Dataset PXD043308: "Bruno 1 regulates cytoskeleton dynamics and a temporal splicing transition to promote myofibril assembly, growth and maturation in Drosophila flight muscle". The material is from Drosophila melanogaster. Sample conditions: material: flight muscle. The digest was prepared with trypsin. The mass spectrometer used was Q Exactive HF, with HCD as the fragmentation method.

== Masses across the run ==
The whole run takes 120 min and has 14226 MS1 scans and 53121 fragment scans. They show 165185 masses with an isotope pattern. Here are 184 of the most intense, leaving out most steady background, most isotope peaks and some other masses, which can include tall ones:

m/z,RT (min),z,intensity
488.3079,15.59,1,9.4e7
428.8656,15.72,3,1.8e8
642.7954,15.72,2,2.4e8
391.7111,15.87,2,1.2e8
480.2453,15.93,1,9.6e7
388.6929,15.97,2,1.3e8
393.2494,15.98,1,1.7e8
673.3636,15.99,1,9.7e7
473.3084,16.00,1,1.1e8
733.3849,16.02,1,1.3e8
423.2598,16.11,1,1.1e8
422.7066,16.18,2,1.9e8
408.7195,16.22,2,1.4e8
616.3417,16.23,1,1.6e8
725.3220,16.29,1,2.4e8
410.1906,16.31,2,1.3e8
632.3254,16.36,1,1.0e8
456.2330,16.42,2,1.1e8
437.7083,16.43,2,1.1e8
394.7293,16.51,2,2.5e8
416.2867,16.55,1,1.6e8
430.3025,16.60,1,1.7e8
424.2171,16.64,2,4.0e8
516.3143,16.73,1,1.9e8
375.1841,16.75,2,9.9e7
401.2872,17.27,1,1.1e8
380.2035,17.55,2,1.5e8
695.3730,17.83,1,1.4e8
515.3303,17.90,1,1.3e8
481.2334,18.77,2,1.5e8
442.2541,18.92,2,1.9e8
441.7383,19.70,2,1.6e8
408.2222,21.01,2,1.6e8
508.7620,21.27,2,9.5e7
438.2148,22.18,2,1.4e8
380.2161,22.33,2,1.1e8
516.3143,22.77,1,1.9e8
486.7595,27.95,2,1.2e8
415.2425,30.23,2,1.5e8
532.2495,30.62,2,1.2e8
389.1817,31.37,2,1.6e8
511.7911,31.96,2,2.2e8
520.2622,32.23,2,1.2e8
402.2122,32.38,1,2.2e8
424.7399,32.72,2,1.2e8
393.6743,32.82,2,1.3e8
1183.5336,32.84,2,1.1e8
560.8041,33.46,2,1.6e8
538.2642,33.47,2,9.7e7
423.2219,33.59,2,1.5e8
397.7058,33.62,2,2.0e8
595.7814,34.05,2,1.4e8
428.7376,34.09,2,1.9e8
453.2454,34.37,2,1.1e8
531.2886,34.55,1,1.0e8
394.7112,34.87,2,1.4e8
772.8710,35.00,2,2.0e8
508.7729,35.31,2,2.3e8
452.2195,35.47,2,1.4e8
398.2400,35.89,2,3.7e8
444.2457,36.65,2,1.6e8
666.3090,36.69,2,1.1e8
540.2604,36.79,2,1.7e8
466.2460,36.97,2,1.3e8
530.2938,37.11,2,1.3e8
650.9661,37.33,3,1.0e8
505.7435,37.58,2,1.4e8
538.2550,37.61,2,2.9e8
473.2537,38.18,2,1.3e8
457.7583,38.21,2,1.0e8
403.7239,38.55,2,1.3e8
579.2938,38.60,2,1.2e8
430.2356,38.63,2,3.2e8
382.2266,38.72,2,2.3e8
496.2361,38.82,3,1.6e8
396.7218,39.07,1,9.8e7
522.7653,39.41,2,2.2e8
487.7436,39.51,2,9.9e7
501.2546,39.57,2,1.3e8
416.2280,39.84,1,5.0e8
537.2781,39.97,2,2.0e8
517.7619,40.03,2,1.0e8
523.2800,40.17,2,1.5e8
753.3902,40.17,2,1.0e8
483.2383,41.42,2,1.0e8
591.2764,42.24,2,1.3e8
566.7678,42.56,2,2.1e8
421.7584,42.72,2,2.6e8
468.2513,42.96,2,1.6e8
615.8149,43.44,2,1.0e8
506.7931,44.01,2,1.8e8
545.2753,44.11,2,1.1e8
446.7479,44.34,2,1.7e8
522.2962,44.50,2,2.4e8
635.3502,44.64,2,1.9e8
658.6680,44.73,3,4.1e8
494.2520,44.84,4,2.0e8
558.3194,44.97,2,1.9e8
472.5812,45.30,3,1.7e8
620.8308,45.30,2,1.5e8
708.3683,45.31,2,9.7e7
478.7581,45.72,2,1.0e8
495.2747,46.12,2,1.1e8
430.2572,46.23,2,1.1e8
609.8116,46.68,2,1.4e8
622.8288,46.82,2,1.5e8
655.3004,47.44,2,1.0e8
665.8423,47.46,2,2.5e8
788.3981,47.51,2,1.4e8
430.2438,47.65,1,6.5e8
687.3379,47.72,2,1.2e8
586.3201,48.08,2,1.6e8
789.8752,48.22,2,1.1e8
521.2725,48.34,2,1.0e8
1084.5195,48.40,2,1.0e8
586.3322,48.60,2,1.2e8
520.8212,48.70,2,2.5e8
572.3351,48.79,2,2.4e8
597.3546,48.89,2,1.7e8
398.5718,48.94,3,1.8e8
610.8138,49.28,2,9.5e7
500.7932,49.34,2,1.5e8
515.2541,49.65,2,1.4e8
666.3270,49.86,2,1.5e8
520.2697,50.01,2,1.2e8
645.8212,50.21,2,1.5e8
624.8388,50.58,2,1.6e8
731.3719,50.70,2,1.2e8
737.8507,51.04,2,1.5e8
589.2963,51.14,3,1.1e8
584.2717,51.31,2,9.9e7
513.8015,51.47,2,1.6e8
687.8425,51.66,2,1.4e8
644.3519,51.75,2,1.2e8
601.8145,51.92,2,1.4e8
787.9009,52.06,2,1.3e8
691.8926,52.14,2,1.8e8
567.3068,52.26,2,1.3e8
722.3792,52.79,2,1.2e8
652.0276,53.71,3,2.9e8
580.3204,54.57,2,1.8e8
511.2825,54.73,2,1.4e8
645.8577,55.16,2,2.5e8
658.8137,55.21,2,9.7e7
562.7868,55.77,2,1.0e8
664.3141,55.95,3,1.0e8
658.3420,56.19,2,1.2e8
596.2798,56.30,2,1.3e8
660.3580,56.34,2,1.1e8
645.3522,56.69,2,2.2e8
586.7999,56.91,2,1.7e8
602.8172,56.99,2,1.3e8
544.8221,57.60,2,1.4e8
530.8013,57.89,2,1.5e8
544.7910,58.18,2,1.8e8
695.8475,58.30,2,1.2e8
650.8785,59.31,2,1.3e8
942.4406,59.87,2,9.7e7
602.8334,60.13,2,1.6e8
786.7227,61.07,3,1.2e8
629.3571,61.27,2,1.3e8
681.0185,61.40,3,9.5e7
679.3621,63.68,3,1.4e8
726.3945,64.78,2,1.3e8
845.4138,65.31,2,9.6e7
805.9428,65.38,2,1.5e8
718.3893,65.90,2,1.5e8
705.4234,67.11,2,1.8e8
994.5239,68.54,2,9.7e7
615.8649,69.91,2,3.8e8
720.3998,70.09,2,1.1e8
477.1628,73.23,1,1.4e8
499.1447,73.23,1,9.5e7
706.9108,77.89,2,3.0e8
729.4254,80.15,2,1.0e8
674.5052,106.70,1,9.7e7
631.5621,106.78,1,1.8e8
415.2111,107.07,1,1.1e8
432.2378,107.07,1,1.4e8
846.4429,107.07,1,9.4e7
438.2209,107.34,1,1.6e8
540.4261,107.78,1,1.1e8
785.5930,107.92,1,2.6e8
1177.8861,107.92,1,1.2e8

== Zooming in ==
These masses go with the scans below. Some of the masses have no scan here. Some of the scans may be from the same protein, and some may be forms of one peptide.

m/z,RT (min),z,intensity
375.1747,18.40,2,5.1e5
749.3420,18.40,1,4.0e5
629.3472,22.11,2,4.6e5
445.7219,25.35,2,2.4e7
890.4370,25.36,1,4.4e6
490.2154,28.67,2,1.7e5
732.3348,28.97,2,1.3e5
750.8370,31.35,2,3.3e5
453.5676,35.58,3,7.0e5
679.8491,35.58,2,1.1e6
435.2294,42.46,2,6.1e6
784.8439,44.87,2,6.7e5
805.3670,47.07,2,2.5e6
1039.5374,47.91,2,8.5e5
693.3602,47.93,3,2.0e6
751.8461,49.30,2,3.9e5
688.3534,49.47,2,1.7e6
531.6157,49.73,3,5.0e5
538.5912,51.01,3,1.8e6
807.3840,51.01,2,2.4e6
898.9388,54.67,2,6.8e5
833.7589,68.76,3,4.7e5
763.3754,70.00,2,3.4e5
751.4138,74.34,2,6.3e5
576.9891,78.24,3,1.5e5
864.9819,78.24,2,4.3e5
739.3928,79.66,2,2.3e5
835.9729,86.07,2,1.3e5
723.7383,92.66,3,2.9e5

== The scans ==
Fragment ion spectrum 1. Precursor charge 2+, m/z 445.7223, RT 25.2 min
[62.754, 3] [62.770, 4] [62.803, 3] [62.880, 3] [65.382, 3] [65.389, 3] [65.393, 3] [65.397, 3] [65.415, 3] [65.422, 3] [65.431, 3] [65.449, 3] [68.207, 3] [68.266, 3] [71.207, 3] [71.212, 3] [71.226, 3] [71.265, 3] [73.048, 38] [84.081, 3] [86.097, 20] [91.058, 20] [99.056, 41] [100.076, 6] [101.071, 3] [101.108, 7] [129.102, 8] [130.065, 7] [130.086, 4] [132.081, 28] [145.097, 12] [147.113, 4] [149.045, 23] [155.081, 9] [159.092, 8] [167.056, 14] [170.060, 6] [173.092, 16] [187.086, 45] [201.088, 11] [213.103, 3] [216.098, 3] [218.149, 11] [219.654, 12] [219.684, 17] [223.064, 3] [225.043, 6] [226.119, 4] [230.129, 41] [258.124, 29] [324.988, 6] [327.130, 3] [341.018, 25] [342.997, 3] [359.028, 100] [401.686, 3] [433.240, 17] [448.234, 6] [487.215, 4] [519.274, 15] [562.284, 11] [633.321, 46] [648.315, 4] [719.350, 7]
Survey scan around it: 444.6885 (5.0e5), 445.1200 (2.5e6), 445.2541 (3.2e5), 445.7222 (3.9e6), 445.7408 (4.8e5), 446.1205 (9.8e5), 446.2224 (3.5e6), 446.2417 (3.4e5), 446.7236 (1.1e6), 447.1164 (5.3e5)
Identified fragments: 147.113 -> y1 | 218.149 -> y2 | 433.240 -> y4 | 562.284 -> y5 | 633.321 -> y6 | 258.124 -> b2 | 129.102 -> y1-H2O | 130.086 -> y1-NH3 | 401.686 -> y7-NH3^2 | 230.129 -> a2 | 84.081 -> K-NH3 immonium | 101.071 -> Q immonium | 101.108 -> K immonium | 159.092 -> W immonium
Sequence: AWAESQAK (confident)
From: Reduction of Rh1, isoform A (roh, Q0E8X7)
Likely also present: ATAEAIC[Carbamidomethyl]R (2+), giving 173.092 -> b2 | 448.234 -> y3 | 519.274 -> y4 | 648.315 -> y5 | 719.350 -> y6

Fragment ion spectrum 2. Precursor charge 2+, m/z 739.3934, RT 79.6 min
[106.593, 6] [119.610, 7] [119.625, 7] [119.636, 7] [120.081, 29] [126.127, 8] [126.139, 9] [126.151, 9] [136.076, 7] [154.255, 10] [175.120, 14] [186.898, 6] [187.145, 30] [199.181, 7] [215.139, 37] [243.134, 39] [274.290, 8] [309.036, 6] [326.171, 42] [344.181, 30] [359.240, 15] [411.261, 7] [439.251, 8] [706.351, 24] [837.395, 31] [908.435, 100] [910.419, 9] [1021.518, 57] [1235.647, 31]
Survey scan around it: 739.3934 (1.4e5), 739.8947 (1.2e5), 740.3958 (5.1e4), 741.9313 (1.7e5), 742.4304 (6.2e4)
Identified fragments: 175.120 -> y1 | 359.240 -> y3 | 706.351 -> y6 | 837.395 -> y7 | 908.435 -> y8 | 1021.518 -> y9 | 1235.647 -> y11 | 243.134 -> b2 | 344.181 -> b3 | 326.171 -> b3-H2O | 439.251 -> b4-H2O | 215.139 -> a2
Sequence: LETIIAMTMDALR (confident)
From: Methionine--tRNA ligase, mitochondrial (MetRS-m, Q9VFL5)

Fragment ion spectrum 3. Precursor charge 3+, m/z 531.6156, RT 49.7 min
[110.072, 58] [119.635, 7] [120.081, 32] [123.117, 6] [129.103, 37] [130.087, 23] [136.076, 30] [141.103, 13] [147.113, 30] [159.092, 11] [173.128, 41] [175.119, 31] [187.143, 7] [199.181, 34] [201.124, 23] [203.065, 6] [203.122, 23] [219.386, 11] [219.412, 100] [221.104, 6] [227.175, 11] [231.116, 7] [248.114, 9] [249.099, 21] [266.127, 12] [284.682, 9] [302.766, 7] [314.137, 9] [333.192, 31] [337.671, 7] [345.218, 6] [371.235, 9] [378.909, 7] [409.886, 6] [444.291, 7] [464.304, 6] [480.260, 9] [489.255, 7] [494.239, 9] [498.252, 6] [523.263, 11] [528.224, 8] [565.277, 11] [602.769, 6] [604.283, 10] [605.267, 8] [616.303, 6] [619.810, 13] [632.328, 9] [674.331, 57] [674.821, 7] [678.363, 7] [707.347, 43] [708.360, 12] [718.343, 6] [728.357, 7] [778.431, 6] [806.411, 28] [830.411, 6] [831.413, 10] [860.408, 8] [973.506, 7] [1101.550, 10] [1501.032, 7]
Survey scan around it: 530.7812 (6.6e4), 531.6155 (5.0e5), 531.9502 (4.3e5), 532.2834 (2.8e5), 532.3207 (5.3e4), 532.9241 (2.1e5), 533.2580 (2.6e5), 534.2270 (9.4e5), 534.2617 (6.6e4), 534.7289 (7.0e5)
Identified fragments: 147.113 -> y1 | 333.192 -> y2 | 480.260 -> y3 | 860.408 -> y6 | 973.506 -> y7 | 1101.550 -> y8 | 619.810 -> y9^2 | 227.175 -> b2 | 129.103 -> y1-H2O | 130.087 -> y1-NH3 | 728.357 -> y5-NH3 | 674.821 -> y10-H2O^2 | 199.181 -> a2 | 494.239 -> int. HQLD | 528.224 -> int. DQHF | 110.072 -> H immonium | 120.081 -> F immonium | 159.092 -> W immonium
Sequence: LLQHQLDQHFWK (confident)
From: Alpha-mannosidase (Q29QV3)

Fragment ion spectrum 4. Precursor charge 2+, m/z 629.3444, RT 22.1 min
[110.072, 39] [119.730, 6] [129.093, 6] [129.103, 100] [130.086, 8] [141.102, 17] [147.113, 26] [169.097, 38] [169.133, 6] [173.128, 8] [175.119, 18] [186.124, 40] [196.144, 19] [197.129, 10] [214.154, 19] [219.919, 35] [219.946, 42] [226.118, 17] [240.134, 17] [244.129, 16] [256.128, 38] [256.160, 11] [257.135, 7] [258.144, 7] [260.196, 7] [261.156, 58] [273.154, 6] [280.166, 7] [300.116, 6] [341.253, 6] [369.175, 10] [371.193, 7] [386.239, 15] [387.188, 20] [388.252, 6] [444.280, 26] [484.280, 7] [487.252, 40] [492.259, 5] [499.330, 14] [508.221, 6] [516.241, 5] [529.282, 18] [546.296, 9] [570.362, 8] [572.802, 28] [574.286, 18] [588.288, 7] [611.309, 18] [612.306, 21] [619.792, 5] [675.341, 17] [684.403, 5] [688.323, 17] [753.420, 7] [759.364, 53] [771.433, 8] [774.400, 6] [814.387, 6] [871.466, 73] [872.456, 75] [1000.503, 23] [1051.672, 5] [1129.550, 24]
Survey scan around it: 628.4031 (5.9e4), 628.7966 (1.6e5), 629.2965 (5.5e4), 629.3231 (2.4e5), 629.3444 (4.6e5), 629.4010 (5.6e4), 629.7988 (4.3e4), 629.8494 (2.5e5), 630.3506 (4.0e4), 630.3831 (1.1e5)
Identified fragments: 147.113 -> y1 | 261.156 -> y2 | 487.252 -> y4 | 574.286 -> y5 | 688.323 -> y6 | 759.364 -> y7 | 872.456 -> y8 | 529.282 -> y9^2 | 572.802 -> y10^2 | 386.239 -> b3 | 499.330 -> b4 | 570.362 -> b5 | 684.403 -> b6 | 771.433 -> b7 | 129.103 -> y1-H2O | 130.086 -> y1-NH3 | 244.129 -> y2-NH3 | 753.420 -> b7-H2O | 173.128 -> a2
Sequence: ISK[Carbamidomethyl]LANSPENK (leaning)
From: Reduction of Rh1, isoform A (roh, Q0E8X7), if the peptide is right

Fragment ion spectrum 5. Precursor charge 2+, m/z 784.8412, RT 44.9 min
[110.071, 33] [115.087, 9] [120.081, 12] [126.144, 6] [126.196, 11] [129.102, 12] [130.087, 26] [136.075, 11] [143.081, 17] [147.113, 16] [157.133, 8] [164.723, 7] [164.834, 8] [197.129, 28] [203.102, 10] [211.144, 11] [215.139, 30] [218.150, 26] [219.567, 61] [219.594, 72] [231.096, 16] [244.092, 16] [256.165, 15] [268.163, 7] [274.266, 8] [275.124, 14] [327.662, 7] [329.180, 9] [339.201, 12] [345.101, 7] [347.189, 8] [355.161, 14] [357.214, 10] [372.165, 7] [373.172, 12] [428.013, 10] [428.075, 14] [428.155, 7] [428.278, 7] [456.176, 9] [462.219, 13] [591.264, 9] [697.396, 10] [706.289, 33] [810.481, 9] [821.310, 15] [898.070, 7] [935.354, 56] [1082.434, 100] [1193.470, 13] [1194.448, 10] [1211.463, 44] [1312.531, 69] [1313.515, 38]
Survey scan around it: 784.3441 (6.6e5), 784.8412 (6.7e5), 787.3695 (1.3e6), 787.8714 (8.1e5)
Identified fragments: 147.113 -> y1 | 218.150 -> y2 | 347.189 -> y3 | 462.219 -> y4 | 591.264 -> y5 | 706.289 -> y6 | 821.310 -> y7 | 935.354 -> y8 | 1082.434 -> y9 | 1211.463 -> y10 | 1312.531 -> y11 | 143.081 -> b2 | 256.165 -> b3 | 357.214 -> b4 | 129.102 -> y1-H2O | 130.087 -> y1-NH3 | 329.180 -> y3-H2O | 1193.470 -> y10-H2O | 1194.448 -> y10-NH3 | 339.201 -> b4-H2O | 115.087 -> a2 | 197.129 -> int. IT-H2O | 203.102 -> int. TE-CO | 215.139 -> int. IT | 231.096 -> int. TE | 345.101 -> int. NDD | 120.081 -> F immonium
Sequence: AAITEFNDDEDEAK selected as M+1 (confident)
From: Igloo, isoform A (igl, Q7JPS2)

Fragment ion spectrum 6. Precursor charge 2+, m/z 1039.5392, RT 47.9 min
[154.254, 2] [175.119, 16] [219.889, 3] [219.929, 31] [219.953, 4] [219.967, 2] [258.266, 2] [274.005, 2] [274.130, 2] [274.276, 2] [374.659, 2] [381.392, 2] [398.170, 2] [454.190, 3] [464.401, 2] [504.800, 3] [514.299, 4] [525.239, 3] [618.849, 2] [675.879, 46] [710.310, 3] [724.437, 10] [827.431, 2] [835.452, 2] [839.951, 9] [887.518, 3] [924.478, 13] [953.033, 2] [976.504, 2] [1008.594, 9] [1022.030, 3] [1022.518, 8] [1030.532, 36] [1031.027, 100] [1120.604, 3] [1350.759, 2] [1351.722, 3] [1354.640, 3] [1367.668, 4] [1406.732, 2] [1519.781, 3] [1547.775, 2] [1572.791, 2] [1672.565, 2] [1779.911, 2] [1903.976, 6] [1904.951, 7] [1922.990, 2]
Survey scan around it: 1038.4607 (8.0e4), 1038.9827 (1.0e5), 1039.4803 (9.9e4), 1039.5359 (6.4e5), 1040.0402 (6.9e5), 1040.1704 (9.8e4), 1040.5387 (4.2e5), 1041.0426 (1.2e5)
Identified fragments: 175.119 -> y1 | 514.299 -> y4 | 724.437 -> y6 | 1008.594 -> y8 | 618.849 -> y10^2 | 1350.759 -> y11 | 675.879 -> y11^2 | 839.951 -> y15^2 | 1354.640 -> b13 | 1903.976 -> b18 | 1120.604 -> y9-NH3 | 1519.781 -> y13-NH3 | 454.190 -> b5-NH3 | 525.239 -> b6-NH3 | 710.310 -> b8-H2O | 1030.532 -> parent-H2O^2 | 1031.027 -> parent-NH3^2
Sequence: QAAEAAADNVEQRPLPLER (fairly confident)
From: NADH dehydrogenase [ubiquinone] 1 alpha subcomplex assembly factor 4 (NdufAF4, Q9VH39)

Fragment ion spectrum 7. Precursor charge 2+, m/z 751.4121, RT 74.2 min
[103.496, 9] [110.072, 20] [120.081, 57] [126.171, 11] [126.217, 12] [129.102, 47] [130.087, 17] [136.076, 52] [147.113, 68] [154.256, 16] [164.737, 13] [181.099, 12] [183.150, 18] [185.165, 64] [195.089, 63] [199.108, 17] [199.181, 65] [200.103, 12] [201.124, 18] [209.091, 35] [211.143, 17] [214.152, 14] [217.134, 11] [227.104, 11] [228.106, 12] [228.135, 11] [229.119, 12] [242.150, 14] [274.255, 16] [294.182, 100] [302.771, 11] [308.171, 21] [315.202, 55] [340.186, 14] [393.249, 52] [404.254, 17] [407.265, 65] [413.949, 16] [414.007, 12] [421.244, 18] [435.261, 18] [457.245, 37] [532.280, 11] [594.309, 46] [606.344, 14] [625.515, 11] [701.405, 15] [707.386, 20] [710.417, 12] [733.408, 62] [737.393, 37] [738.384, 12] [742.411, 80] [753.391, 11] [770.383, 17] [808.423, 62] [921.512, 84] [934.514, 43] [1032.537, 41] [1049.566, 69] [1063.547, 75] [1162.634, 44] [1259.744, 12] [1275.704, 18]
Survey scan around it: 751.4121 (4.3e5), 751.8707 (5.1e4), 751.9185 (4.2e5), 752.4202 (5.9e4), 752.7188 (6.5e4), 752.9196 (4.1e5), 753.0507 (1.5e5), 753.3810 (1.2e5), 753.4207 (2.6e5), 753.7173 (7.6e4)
Identified fragments: 147.113 -> y1 | 294.182 -> y2 | 457.245 -> y3 | 594.309 -> y4 | 707.386 -> y5 | 934.514 -> y7 | 1063.547 -> y8 | 532.280 -> y8^2 | 1162.634 -> y9 | 1275.704 -> y10 | 227.104 -> b2 | 340.186 -> b3 | 129.102 -> y1-H2O | 130.087 -> y1-NH3 | 209.091 -> b2-H2O | 421.244 -> b4-H2O | 199.108 -> a2 | 742.411 -> parent-H2O^2 | 110.072 -> H immonium | 120.081 -> F immonium | 136.076 -> Y immonium
Sequence: EPLVENILHYFK (fairly confident)
From: NADH dehydrogenase [ubiquinone] 1 alpha subcomplex assembly factor 4 (NdufAF4, Q9VH39)
Likely also present: EPLIQIAMTTLGSK (2+), giving 606.344 -> y6 | 808.423 -> y8 | 921.512 -> y9 | 1049.566 -> y10

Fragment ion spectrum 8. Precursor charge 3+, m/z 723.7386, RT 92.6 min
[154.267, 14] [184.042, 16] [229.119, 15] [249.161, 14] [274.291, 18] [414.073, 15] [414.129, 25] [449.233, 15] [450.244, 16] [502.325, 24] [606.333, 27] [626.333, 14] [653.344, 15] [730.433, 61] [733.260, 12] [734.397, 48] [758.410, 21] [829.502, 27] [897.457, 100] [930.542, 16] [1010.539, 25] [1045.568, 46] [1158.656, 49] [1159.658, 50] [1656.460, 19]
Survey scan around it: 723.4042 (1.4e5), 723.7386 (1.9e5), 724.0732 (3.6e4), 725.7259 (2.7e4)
Identified fragments: 502.325 -> y4 | 730.433 -> y6 | 829.502 -> y7 | 930.542 -> y8 | 1045.568 -> y9 | 1158.656 -> y10 | 450.244 -> b4 | 606.333 -> b6 | 734.397 -> b7 | 897.457 -> b8 | 449.233 -> b8^2 | 1010.539 -> b9 | 229.119 -> int. LD | 1159.658 -> y10+i
Sequence: IQHAGVQYILDTVVEELLK selected as M+1 (confident)
From: Alpha-mannosidase (Q29QV3)

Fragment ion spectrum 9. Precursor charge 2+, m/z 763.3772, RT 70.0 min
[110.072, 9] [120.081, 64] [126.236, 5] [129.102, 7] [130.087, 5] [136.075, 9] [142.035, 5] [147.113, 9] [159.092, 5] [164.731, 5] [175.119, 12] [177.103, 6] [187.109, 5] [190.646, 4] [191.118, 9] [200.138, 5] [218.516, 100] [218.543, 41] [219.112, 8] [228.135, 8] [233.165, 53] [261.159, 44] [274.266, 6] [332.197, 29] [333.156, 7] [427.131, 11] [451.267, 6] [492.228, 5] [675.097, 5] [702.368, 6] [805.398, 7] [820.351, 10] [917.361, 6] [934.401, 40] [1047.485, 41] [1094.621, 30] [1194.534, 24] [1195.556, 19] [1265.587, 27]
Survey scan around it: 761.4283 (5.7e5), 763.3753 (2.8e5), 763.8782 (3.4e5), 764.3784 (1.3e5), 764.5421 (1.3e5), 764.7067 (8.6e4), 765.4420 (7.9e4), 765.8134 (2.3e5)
Identified fragments: 175.119 -> y1 | 820.351 -> y6 | 934.401 -> y7 | 1047.485 -> y8 | 1265.587 -> y10 | 261.159 -> b2 | 332.197 -> b3 | 233.165 -> a2 | 191.118 -> int. FA-CO | 200.138 -> int. LN-CO | 219.112 -> int. FA | 228.135 -> int. LN | 120.081 -> F immonium | 159.092 -> W immonium
Sequence: LFAFLNSNWEER (confident)
From: LD02979p (RanBP3, Q9VCI7)

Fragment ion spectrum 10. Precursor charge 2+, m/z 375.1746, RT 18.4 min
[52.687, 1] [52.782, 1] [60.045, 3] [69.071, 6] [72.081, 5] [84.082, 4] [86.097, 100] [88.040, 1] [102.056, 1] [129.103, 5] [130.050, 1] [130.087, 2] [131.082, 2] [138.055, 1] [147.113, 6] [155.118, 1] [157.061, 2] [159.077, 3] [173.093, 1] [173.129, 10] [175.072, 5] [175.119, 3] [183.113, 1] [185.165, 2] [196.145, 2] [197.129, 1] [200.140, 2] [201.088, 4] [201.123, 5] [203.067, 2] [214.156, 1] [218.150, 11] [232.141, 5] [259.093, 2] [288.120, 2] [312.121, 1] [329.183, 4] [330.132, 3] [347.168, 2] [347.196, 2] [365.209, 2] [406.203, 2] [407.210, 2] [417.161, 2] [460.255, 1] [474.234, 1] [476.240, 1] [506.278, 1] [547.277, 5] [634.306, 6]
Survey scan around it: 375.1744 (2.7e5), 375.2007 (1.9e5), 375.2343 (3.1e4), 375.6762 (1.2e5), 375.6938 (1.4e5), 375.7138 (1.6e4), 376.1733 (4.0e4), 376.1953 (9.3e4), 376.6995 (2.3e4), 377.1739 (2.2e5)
Identified fragments: 175.119 -> y1 | 232.141 -> y2 | 347.168 -> y3 | 460.255 -> y4 | 203.067 -> b2 | 88.040 -> a1 | 175.072 -> a2 | 173.129 -> int. SL-CO | 183.113 -> int. SL-H2O | 201.123 -> int. SL | 60.045 -> S immonium | 86.097 -> L/I immonium
Sequence: DSSLDGR (confident)
From: NADH dehydrogenase [ubiquinone] 1 alpha subcomplex assembly factor 4 (NdufAF4, Q9VH39)

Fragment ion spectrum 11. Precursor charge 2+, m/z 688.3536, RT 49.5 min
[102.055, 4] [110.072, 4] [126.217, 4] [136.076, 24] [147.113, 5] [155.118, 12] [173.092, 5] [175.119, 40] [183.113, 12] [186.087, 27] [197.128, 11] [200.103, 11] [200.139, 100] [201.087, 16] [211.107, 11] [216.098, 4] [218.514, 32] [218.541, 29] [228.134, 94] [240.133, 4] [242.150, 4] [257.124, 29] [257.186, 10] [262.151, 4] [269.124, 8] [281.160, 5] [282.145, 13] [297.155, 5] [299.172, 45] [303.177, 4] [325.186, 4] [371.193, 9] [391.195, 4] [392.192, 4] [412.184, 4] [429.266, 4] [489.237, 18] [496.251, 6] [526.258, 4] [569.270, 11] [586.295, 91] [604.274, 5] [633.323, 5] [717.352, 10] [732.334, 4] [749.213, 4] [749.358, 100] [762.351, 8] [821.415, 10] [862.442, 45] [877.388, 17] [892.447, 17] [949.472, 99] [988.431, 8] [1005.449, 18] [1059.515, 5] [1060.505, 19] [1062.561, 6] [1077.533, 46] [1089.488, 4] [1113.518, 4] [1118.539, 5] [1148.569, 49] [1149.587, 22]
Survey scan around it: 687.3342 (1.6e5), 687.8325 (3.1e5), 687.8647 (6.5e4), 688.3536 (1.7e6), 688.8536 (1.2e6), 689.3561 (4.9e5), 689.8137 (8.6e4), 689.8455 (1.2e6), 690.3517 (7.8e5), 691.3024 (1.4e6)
Identified fragments: 175.119 -> y1 | 489.237 -> y5 | 586.295 -> y6 | 749.358 -> y7 | 862.442 -> y8 | 949.472 -> y9 | 1077.533 -> y10 | 1148.569 -> y11 | 228.134 -> b2 | 299.172 -> b3 | 569.270 -> y6-NH3 | 732.334 -> y7-NH3 | 1059.515 -> y10-H2O | 1060.505 -> y10-NH3 | 211.107 -> b2-NH3 | 281.160 -> b3-H2O | 282.145 -> b3-NH3 | 496.251 -> b5-H2O | 200.139 -> a2 | 200.103 -> int. AQ | 216.098 -> int. QS | 297.155 -> int. PAGA | 412.184 -> int. PAGAD | 136.076 -> Y immonium
Sequence: NLAQSIYPAGADR (confident)
From: Probable 26S proteasome non-ATPase regulatory subunit 3 (Rpn3, P25161)

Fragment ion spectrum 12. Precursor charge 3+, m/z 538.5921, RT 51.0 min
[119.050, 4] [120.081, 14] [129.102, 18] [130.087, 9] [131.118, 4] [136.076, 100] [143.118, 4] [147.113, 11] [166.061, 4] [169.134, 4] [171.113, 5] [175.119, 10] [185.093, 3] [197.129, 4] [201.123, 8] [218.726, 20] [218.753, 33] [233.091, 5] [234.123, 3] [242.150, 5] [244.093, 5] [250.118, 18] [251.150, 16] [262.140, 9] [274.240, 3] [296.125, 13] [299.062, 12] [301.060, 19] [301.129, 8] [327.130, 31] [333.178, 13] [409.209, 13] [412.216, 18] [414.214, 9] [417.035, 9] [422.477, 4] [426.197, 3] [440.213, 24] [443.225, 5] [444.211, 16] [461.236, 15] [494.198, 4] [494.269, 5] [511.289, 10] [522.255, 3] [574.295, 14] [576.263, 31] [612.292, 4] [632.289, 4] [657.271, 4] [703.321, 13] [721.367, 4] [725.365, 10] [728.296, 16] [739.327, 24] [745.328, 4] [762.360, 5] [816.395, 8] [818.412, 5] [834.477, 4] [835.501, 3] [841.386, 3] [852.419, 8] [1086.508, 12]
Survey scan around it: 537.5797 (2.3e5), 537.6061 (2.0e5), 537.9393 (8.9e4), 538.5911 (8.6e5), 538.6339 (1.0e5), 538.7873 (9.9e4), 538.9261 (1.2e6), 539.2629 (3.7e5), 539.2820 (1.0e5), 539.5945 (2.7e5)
Identified fragments: 147.113 -> y1 | 262.140 -> y2 | 333.178 -> y3 | 461.236 -> y4 | 576.263 -> y5 | 739.327 -> y6 | 852.419 -> y7 | 1086.508 -> y9 | 612.292 -> y10^2 | 762.360 -> b6 | 129.102 -> y1-H2O | 130.087 -> y1-NH3 | 443.225 -> y4-H2O | 444.211 -> y4-NH3 | 745.328 -> b6-NH3 | 632.289 -> b10-H2O^2 | 250.118 -> a2 | 414.214 -> int. YLH | 136.076 -> Y immonium
Sequence: NYLHYALYDQADK (confident)
From: Probable 26S proteasome non-ATPase regulatory subunit 3 (Rpn3, P25161)

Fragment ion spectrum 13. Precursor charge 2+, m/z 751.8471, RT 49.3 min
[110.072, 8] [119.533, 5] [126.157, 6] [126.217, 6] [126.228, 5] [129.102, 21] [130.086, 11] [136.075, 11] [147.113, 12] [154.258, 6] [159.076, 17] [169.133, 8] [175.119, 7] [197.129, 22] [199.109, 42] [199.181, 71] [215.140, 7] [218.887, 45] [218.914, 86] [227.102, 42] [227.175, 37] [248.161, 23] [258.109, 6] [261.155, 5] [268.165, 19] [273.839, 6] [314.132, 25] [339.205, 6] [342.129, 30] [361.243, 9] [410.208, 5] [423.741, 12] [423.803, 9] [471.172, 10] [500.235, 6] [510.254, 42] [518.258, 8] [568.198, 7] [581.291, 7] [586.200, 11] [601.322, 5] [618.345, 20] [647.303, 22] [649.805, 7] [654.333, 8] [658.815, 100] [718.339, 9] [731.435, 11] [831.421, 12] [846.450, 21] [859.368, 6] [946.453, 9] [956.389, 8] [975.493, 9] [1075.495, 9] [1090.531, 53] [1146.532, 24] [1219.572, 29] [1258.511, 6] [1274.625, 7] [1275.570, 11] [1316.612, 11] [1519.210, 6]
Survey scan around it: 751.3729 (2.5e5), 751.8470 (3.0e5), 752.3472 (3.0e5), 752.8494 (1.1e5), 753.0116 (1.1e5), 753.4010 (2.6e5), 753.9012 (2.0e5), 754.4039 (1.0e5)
Identified fragments: 147.113 -> y1 | 248.161 -> y2 | 361.243 -> y3 | 618.345 -> y5 | 731.435 -> y6 | 846.450 -> y7 | 975.493 -> y8 | 1090.531 -> y9 | 1219.572 -> y10 | 1316.612 -> y11 | 658.815 -> y11^2 | 129.102 -> y1-H2O | 130.086 -> y1-NH3 | 601.322 -> y5-NH3 | 649.805 -> y11-H2O^2 | 159.076 -> a2 | 342.129 -> int. PED | 471.172 -> int. PEDE | 586.200 -> int. PEDED
Sequence: DAPEDEDIQEITK (confident)
From: Igloo, isoform A (igl, Q7JPS2)

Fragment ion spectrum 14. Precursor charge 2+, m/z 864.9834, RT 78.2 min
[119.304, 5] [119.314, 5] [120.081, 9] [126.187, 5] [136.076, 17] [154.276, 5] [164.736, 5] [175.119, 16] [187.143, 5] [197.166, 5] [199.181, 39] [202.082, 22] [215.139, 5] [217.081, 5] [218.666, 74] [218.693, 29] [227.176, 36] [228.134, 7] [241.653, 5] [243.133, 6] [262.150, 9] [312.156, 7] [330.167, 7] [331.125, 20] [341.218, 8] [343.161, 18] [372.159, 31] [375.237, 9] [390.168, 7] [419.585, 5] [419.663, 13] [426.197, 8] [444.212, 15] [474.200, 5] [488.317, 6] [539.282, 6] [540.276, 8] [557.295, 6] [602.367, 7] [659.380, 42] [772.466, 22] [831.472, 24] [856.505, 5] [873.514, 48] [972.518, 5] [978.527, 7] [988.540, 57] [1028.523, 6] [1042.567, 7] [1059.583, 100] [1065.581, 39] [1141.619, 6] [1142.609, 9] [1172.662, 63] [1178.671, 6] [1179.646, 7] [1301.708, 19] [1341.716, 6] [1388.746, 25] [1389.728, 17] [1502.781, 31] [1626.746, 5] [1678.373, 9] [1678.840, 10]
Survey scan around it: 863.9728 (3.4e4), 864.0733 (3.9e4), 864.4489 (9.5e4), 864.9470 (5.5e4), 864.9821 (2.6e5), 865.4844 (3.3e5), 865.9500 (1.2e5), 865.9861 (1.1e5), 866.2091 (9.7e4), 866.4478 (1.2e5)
Identified fragments: 175.119 -> y1 | 262.150 -> y2 | 375.237 -> y3 | 488.317 -> y4 | 602.367 -> y5 | 659.380 -> y6 | 772.466 -> y7 | 873.514 -> y8 | 988.540 -> y9 | 1059.583 -> y10 | 1172.662 -> y11 | 1301.708 -> y12 | 1388.746 -> y13 | 1502.781 -> y14 | 227.176 -> b2 | 341.218 -> b3 | 557.295 -> b5 | 1042.567 -> y10-NH3 | 539.282 -> b5-H2O | 540.276 -> b5-NH3 | 199.181 -> a2 | 187.143 -> int. TL-CO | 202.082 -> int. NS | 215.139 -> int. TL | 217.081 -> int. SE | 228.134 -> int. LN | 243.133 -> int. EL | 312.156 -> int. SEL-H2O | 330.167 -> int. SEL | 331.125 -> int. NSE | 444.212 -> int. LNSE
Sequence: ILNSELADTLGNLLSR (fairly confident)
From: Methionine--tRNA ligase, mitochondrial (MetRS-m, Q9VFL5)

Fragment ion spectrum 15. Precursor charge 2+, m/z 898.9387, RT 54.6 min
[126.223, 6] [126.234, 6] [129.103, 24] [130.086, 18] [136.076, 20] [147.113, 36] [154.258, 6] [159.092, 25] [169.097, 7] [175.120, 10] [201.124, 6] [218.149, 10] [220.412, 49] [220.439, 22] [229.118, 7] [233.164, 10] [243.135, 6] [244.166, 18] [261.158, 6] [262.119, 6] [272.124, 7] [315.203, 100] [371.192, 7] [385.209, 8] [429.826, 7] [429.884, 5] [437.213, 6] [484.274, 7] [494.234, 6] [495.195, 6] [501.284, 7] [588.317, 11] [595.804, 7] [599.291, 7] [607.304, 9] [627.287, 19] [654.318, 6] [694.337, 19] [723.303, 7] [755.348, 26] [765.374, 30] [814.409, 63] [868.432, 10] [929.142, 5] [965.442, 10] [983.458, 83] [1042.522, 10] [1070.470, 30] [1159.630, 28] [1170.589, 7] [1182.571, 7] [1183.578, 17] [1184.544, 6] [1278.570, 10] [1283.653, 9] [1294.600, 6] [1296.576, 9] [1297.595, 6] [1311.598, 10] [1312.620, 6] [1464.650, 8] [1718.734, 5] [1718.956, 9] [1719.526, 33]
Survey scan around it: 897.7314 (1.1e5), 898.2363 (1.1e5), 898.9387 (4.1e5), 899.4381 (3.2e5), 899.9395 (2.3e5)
Identified fragments: 147.113 -> y1 | 218.149 -> y2 | 315.203 -> y3 | 501.284 -> y4 | 588.317 -> y5 | 814.409 -> y7 | 1042.522 -> y9 | 1170.589 -> y10 | 654.318 -> y11^2 | 261.158 -> b2 | 627.287 -> b5 | 755.348 -> b6 | 868.432 -> b7 | 983.458 -> b8 | 1296.576 -> b11 | 129.103 -> y1-H2O | 130.086 -> y1-NH3 | 201.124 -> y2-NH3 | 965.442 -> b8-H2O | 1278.570 -> b11-H2O | 1464.650 -> b12-H2O | 233.164 -> a2 | 599.291 -> a5 | 169.097 -> int. PA | 229.118 -> int. LD | 494.234 -> int. DHQL | 495.195 -> int. NDHQ | 159.092 -> W immonium
Sequence: FINDHQLDPESWPAK (confident)
From: NADH dehydrogenase [ubiquinone] 1 alpha subcomplex assembly factor 4 (NdufAF4, Q9VH39)

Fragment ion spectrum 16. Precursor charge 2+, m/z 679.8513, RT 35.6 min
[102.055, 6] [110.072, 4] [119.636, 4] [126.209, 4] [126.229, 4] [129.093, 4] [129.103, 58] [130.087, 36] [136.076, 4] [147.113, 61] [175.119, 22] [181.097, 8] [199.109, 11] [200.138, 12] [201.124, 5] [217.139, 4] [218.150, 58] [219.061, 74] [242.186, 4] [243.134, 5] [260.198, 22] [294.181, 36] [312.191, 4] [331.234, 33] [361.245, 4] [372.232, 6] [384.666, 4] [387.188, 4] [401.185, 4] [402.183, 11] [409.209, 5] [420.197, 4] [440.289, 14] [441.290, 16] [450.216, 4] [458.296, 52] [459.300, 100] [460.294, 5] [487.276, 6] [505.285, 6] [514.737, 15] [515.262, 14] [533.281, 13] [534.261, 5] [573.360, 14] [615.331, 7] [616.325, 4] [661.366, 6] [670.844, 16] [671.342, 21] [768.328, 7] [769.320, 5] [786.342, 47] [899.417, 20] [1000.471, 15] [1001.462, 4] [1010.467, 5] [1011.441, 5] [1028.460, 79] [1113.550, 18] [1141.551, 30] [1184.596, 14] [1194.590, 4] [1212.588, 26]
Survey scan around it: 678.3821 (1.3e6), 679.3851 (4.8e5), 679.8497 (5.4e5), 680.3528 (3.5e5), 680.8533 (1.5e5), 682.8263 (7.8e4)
Identified fragments: 147.113 -> y1 | 218.150 -> y2 | 331.234 -> y3 | 573.360 -> y5 | 615.331 -> y10^2 | 786.342 -> b6 | 899.417 -> b7 | 450.216 -> b7^2 | 1028.460 -> b8 | 514.737 -> b8^2 | 1141.551 -> b9 | 1212.588 -> b10 | 129.103 -> y1-H2O | 130.087 -> y1-NH3 | 200.138 -> y2-H2O | 201.124 -> y2-NH3 | 768.328 -> b6-H2O | 769.320 -> b6-NH3 | 384.666 -> b6-H2O^2 | 1010.467 -> b8-H2O | 1011.441 -> b8-NH3 | 1194.590 -> b10-H2O | 102.055 -> a1 | 1000.471 -> a8 | 1113.550 -> a9 | 1184.596 -> a10 | 670.844 -> parent-H2O^2 | 671.342 -> parent-NH3^2 | 243.134 -> int. LE
Sequence: EREQQDLELAK (confident)
From: Probable 26S proteasome non-ATPase regulatory subunit 3 (Rpn3, P25161)

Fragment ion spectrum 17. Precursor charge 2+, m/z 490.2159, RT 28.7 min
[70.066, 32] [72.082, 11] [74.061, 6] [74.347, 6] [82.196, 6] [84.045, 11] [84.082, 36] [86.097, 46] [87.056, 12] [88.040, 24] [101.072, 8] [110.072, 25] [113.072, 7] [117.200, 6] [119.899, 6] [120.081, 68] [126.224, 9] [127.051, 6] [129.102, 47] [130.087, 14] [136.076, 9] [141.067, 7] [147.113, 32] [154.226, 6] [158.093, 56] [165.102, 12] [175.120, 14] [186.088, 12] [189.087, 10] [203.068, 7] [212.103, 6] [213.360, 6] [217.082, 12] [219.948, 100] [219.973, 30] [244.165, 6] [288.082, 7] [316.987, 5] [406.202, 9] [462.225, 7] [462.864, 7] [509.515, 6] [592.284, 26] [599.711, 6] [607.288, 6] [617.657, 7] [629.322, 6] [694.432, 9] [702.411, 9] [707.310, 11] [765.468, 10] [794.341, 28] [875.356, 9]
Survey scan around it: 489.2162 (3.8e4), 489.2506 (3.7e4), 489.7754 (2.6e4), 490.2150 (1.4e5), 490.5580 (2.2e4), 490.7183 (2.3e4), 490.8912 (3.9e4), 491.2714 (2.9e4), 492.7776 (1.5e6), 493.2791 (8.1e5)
Identified fragments: 175.120 -> y1 | 406.202 -> y4 | 592.284 -> y5 | 707.310 -> y6 | 794.341 -> y7 | 186.088 -> b2 | 87.056 -> a1 | 158.093 -> a2 | 88.040 -> D immonium
Sequence: NASDWGSSR (confident)
From: LP18708p (nocte, Q9W2U7)

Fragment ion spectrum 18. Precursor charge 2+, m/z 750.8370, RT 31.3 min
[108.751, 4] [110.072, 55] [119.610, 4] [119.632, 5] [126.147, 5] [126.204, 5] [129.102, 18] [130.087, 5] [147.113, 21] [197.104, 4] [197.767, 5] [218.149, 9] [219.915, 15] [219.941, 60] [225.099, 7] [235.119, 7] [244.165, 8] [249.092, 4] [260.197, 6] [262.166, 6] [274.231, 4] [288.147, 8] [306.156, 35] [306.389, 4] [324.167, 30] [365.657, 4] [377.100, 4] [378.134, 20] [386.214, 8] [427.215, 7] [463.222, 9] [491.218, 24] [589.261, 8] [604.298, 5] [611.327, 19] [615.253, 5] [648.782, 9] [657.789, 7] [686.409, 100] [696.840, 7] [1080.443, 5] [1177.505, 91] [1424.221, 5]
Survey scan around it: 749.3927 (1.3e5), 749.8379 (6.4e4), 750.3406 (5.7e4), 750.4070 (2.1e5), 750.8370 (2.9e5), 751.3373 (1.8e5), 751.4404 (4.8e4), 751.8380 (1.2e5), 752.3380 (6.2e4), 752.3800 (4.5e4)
Identified fragments: 147.113 -> y1 | 218.149 -> y2 | 1080.443 -> y9 | 1177.505 -> y10 | 589.261 -> y10^2 | 657.789 -> y11^2 | 324.167 -> b3 | 129.102 -> y1-H2O | 130.087 -> y1-NH3 | 648.782 -> y11-H2O^2 | 306.156 -> b3-H2O | 197.104 -> int. SH-CO | 225.099 -> int. SH | 235.119 -> int. HP | 110.072 -> H immonium
Sequence: VSHPEEC[Carbamidomethyl]SVEEAK (fairly confident)
From: LD02979p (RanBP3, Q9VCI7)

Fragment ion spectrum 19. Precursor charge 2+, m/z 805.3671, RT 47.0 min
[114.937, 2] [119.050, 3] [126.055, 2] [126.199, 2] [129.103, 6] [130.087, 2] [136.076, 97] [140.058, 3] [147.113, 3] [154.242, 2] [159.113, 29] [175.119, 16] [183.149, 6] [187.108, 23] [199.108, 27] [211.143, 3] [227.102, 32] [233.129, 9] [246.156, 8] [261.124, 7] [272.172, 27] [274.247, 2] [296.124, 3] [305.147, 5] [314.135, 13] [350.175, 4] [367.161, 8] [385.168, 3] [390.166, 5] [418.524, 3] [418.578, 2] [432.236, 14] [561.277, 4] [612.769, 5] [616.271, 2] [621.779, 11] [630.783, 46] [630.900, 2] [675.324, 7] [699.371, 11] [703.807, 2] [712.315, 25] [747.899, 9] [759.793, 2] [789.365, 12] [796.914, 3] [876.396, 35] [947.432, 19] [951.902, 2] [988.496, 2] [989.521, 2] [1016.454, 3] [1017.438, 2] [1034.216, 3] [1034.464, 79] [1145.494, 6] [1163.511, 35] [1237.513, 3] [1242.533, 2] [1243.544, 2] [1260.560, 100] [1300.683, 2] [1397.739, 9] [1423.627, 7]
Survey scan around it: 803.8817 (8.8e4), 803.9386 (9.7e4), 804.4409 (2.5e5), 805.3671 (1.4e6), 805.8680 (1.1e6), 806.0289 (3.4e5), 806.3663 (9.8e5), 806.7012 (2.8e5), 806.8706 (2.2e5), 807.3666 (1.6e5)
Identified fragments: 175.119 -> y1 | 246.156 -> y2 | 432.236 -> y3 | 561.277 -> y4 | 675.324 -> y5 | 789.365 -> y6 | 876.396 -> y7 | 947.432 -> y8 | 1034.464 -> y9 | 1163.511 -> y10 | 1260.560 -> y11 | 630.783 -> y11^2 | 1423.627 -> y12 | 712.315 -> y12^2 | 187.108 -> b2 | 350.175 -> b3 | 1016.454 -> y9-H2O | 1017.438 -> y9-NH3 | 1145.494 -> y10-H2O | 1243.544 -> y11-NH3 | 621.779 -> y11-H2O^2 | 703.807 -> y12-NH3^2 | 159.113 -> a2 | 199.108 -> int. PE-CO | 227.102 -> int. PE | 233.129 -> int. YP-CO | 261.124 -> int. YP | 296.124 -> int. PES-H2O | 314.135 -> int. PES | 390.166 -> int. YPE | 136.076 -> Y immonium
Sequence: SVYPESASNNEWAR (confident)
From: Probable 26S proteasome non-ATPase regulatory subunit 3 (Rpn3, P25161)

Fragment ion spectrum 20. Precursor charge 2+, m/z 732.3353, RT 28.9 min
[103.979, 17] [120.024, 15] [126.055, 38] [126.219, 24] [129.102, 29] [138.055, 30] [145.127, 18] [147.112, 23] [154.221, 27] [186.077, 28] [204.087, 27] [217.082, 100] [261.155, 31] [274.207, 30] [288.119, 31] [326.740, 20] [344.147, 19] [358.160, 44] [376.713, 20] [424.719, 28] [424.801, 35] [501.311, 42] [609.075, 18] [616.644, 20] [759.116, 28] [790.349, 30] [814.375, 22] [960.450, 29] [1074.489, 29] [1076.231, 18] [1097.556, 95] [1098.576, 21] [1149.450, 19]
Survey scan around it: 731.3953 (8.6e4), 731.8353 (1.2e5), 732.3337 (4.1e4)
Identified fragments: 147.112 -> y1 | 790.349 -> y6 | 960.450 -> y8 | 1074.489 -> y9 | 217.082 -> b2 | 288.119 -> b3 | 129.102 -> y1-H2O
Sequence: SEATNGIDRPC[Carbamidomethyl]DK selected as M+1 (confident)
From: Igloo, isoform A (igl, Q7JPS2)

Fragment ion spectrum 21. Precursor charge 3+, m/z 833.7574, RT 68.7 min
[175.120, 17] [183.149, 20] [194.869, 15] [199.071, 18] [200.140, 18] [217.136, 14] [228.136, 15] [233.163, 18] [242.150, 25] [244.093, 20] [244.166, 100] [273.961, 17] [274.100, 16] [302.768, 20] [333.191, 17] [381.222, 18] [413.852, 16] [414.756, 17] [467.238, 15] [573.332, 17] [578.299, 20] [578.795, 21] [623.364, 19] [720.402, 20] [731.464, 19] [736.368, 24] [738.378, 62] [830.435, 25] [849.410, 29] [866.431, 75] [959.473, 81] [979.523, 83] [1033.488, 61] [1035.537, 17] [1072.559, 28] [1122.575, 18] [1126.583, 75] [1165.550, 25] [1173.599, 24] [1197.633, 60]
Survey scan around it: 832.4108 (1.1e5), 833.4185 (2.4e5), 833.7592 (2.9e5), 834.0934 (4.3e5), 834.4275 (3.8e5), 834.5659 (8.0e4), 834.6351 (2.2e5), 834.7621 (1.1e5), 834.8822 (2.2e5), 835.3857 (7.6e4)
Identified fragments: 244.166 -> y2 | 381.222 -> y3 | 738.378 -> y6 | 866.431 -> y7 | 979.523 -> y8 | 1126.583 -> y9 | 1197.633 -> y10 | 830.435 -> b8 | 959.473 -> b9 | 1072.559 -> b10 | 1173.599 -> b11 | 849.410 -> y7-NH3 | 578.299 -> b11-H2O^2 | 578.795 -> b11-NH3^2 | 242.150 -> int. LQ | 244.093 -> int. QD
Sequence: KLEIDSGSELTEAFLQDELHPK (confident)
From: Twinfilin (twf, Q9VFM9)

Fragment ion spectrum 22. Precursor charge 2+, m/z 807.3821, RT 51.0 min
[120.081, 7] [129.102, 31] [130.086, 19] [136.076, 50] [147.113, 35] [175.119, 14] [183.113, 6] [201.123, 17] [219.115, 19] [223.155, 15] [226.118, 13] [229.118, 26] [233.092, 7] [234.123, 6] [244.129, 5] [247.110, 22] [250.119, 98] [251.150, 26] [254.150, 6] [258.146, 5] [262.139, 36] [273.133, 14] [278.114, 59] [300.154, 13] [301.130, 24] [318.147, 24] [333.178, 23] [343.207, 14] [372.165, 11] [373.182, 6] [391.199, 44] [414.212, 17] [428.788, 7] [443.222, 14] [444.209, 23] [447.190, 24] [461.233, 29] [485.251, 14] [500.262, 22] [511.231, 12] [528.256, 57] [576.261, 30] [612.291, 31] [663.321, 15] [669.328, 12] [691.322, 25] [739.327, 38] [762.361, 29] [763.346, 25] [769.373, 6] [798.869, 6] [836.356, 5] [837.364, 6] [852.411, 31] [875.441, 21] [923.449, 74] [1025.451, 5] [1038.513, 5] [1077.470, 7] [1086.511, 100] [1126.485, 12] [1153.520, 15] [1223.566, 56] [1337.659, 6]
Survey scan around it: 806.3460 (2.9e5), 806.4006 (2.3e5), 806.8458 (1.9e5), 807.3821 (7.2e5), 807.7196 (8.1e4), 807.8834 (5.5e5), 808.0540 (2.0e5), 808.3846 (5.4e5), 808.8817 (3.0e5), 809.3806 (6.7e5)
The same neutral mass as scan 12, at another charge and at about the same time. The peaks in common include scan 12's y2, y3, y4, y5, y6, y7, y9 and y10^2.
Identified fragments: 147.113 -> y1 | 262.139 -> y2 | 333.178 -> y3 | 461.233 -> y4 | 576.261 -> y5 | 739.327 -> y6 | 852.411 -> y7 | 923.449 -> y8 | 1086.511 -> y9 | 1223.566 -> y10 | 612.291 -> y10^2 | 278.114 -> b2 | 391.199 -> b3 | 528.256 -> b4 | 691.322 -> b5 | 762.361 -> b6 | 875.441 -> b7 | 1038.513 -> b8 | 1153.520 -> b9 | 129.102 -> y1-H2O | 130.086 -> y1-NH3 | 244.129 -> y2-H2O | 443.222 -> y4-H2O | 444.209 -> y4-NH3 | 373.182 -> b3-H2O | 511.231 -> b4-NH3 | 250.119 -> a2 | 500.262 -> a4 | 663.321 -> a5 | 798.869 -> parent-NH3^2 | 223.155 -> int. LH-CO | 251.150 -> int. LH | 273.133 -> int. HY-CO | 301.130 -> int. HY | 372.165 -> int. HYA | 414.212 -> int. YLH | 485.251 -> int. LHYA | 136.076 -> Y immonium
Sequence: NYLHYALYDQADK (confident)
From: Probable 26S proteasome non-ATPase regulatory subunit 3 (Rpn3, P25161)

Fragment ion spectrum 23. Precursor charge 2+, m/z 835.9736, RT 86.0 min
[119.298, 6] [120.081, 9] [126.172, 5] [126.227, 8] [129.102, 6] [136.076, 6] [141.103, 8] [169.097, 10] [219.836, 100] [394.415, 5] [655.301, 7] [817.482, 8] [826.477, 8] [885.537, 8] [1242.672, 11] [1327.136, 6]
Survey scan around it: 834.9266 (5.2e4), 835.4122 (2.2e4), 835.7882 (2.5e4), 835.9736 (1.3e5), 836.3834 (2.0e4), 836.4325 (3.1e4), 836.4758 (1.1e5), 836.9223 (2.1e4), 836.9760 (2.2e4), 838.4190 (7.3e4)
Identified fragments: 885.537 -> y9 | 1242.672 -> y12 | 169.097 -> b2 | 129.102 -> y1-H2O | 655.301 -> b6-H2O | 141.103 -> a2 | 120.081 -> F immonium
Sequence: APFLDELAALGVEVVK (tentative)
From: Twinfilin (twf, Q9VFM9), if the peptide is right

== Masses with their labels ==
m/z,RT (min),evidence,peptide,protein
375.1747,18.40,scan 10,DSSLDGR,NdufAF4
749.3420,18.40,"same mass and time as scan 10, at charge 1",DSSLDGR,NdufAF4
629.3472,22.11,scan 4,ISK[Carbamidomethyl]LANSPENK (uncertain),"roh, if the peptide is right"
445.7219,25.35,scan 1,AWAESQAK,roh
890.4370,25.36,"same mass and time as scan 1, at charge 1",AWAESQAK,roh
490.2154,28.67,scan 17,NASDWGSSR,nocte
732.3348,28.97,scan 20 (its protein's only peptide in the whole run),SEATNGIDRPC[Carbamidomethyl]DK selected as M+1,igl (rests on one peptide)
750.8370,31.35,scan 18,VSHPEEC[Carbamidomethyl]SVEEAK,RanBP3
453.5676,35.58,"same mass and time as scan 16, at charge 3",EREQQDLELAK,Rpn3
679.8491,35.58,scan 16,EREQQDLELAK,Rpn3
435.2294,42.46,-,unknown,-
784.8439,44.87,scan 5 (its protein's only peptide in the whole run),AAITEFNDDEDEAK selected as M+1,igl (rests on one peptide)
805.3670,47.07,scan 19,SVYPESASNNEWAR,Rpn3
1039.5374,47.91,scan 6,QAAEAAADNVEQRPLPLER,NdufAF4
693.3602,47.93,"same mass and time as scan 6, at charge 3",QAAEAAADNVEQRPLPLER,NdufAF4
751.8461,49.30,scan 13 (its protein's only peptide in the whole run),DAPEDEDIQEITK,igl (rests on one peptide)
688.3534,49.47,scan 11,NLAQSIYPAGADR,Rpn3
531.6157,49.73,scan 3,LLQHQLDQHFWK,Alpha-mannosidase (Q29QV3)
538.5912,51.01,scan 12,NYLHYALYDQADK,Rpn3
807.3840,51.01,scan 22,NYLHYALYDQADK,Rpn3
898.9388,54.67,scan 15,FINDHQLDPESWPAK,NdufAF4
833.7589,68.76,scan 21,KLEIDSGSELTEAFLQDELHPK,twf
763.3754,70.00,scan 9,LFAFLNSNWEER,RanBP3
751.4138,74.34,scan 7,EPLVENILHYFK,NdufAF4
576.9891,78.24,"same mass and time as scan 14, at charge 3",ILNSELADTLGNLLSR,MetRS-m
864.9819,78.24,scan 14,ILNSELADTLGNLLSR,MetRS-m
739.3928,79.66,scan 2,LETIIAMTMDALR,MetRS-m
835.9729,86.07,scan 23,APFLDELAALGVEVVK (uncertain),"twf, if the peptide is right"
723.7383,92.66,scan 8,IQHAGVQYILDTVVEELLK selected as M+1,Alpha-mannosidase (Q29QV3)

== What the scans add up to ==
- Scans 2 and 14: 2 peptides of Methionine--tRNA ligase, mitochondrial (MetRS-m, Q9VFL5). These scans cover residues 364-379 and 470-482 of its 582 residues.
- Scans 3 and 8: 2 peptides of Alpha-mannosidase (Q29QV3). These scans cover residues 49-67 and 815-826 of its 968 residues.
- Scans 5, 13 and 20: 3 peptides of Igloo, isoform A (igl, Q7JPS2). These scans cover residues 75-101 and 190-202 of its 240 residues.
- Scans 6, 7, 10 and 15: 4 peptides of NADH dehydrogenase [ubiquinone] 1 alpha subcomplex assembly factor 4 (NdufAF4, Q9VH39). These scans cover residues 61-67, 87-105, 134-148 and 158-169 of its 203 residues.
- Scans 9 and 18: 2 peptides of LD02979p (RanBP3, Q9VCI7). These scans cover residues 258-269 and 357-369 of its 449 residues.
- Scans 11, 12, 16, 19 and 22: 4 peptides of Probable 26S proteasome non-ATPase regulatory subunit 3 (Rpn3, P25161). These scans cover residues 78-90, 218-230, 235-248 and 474-484 of its 494 residues.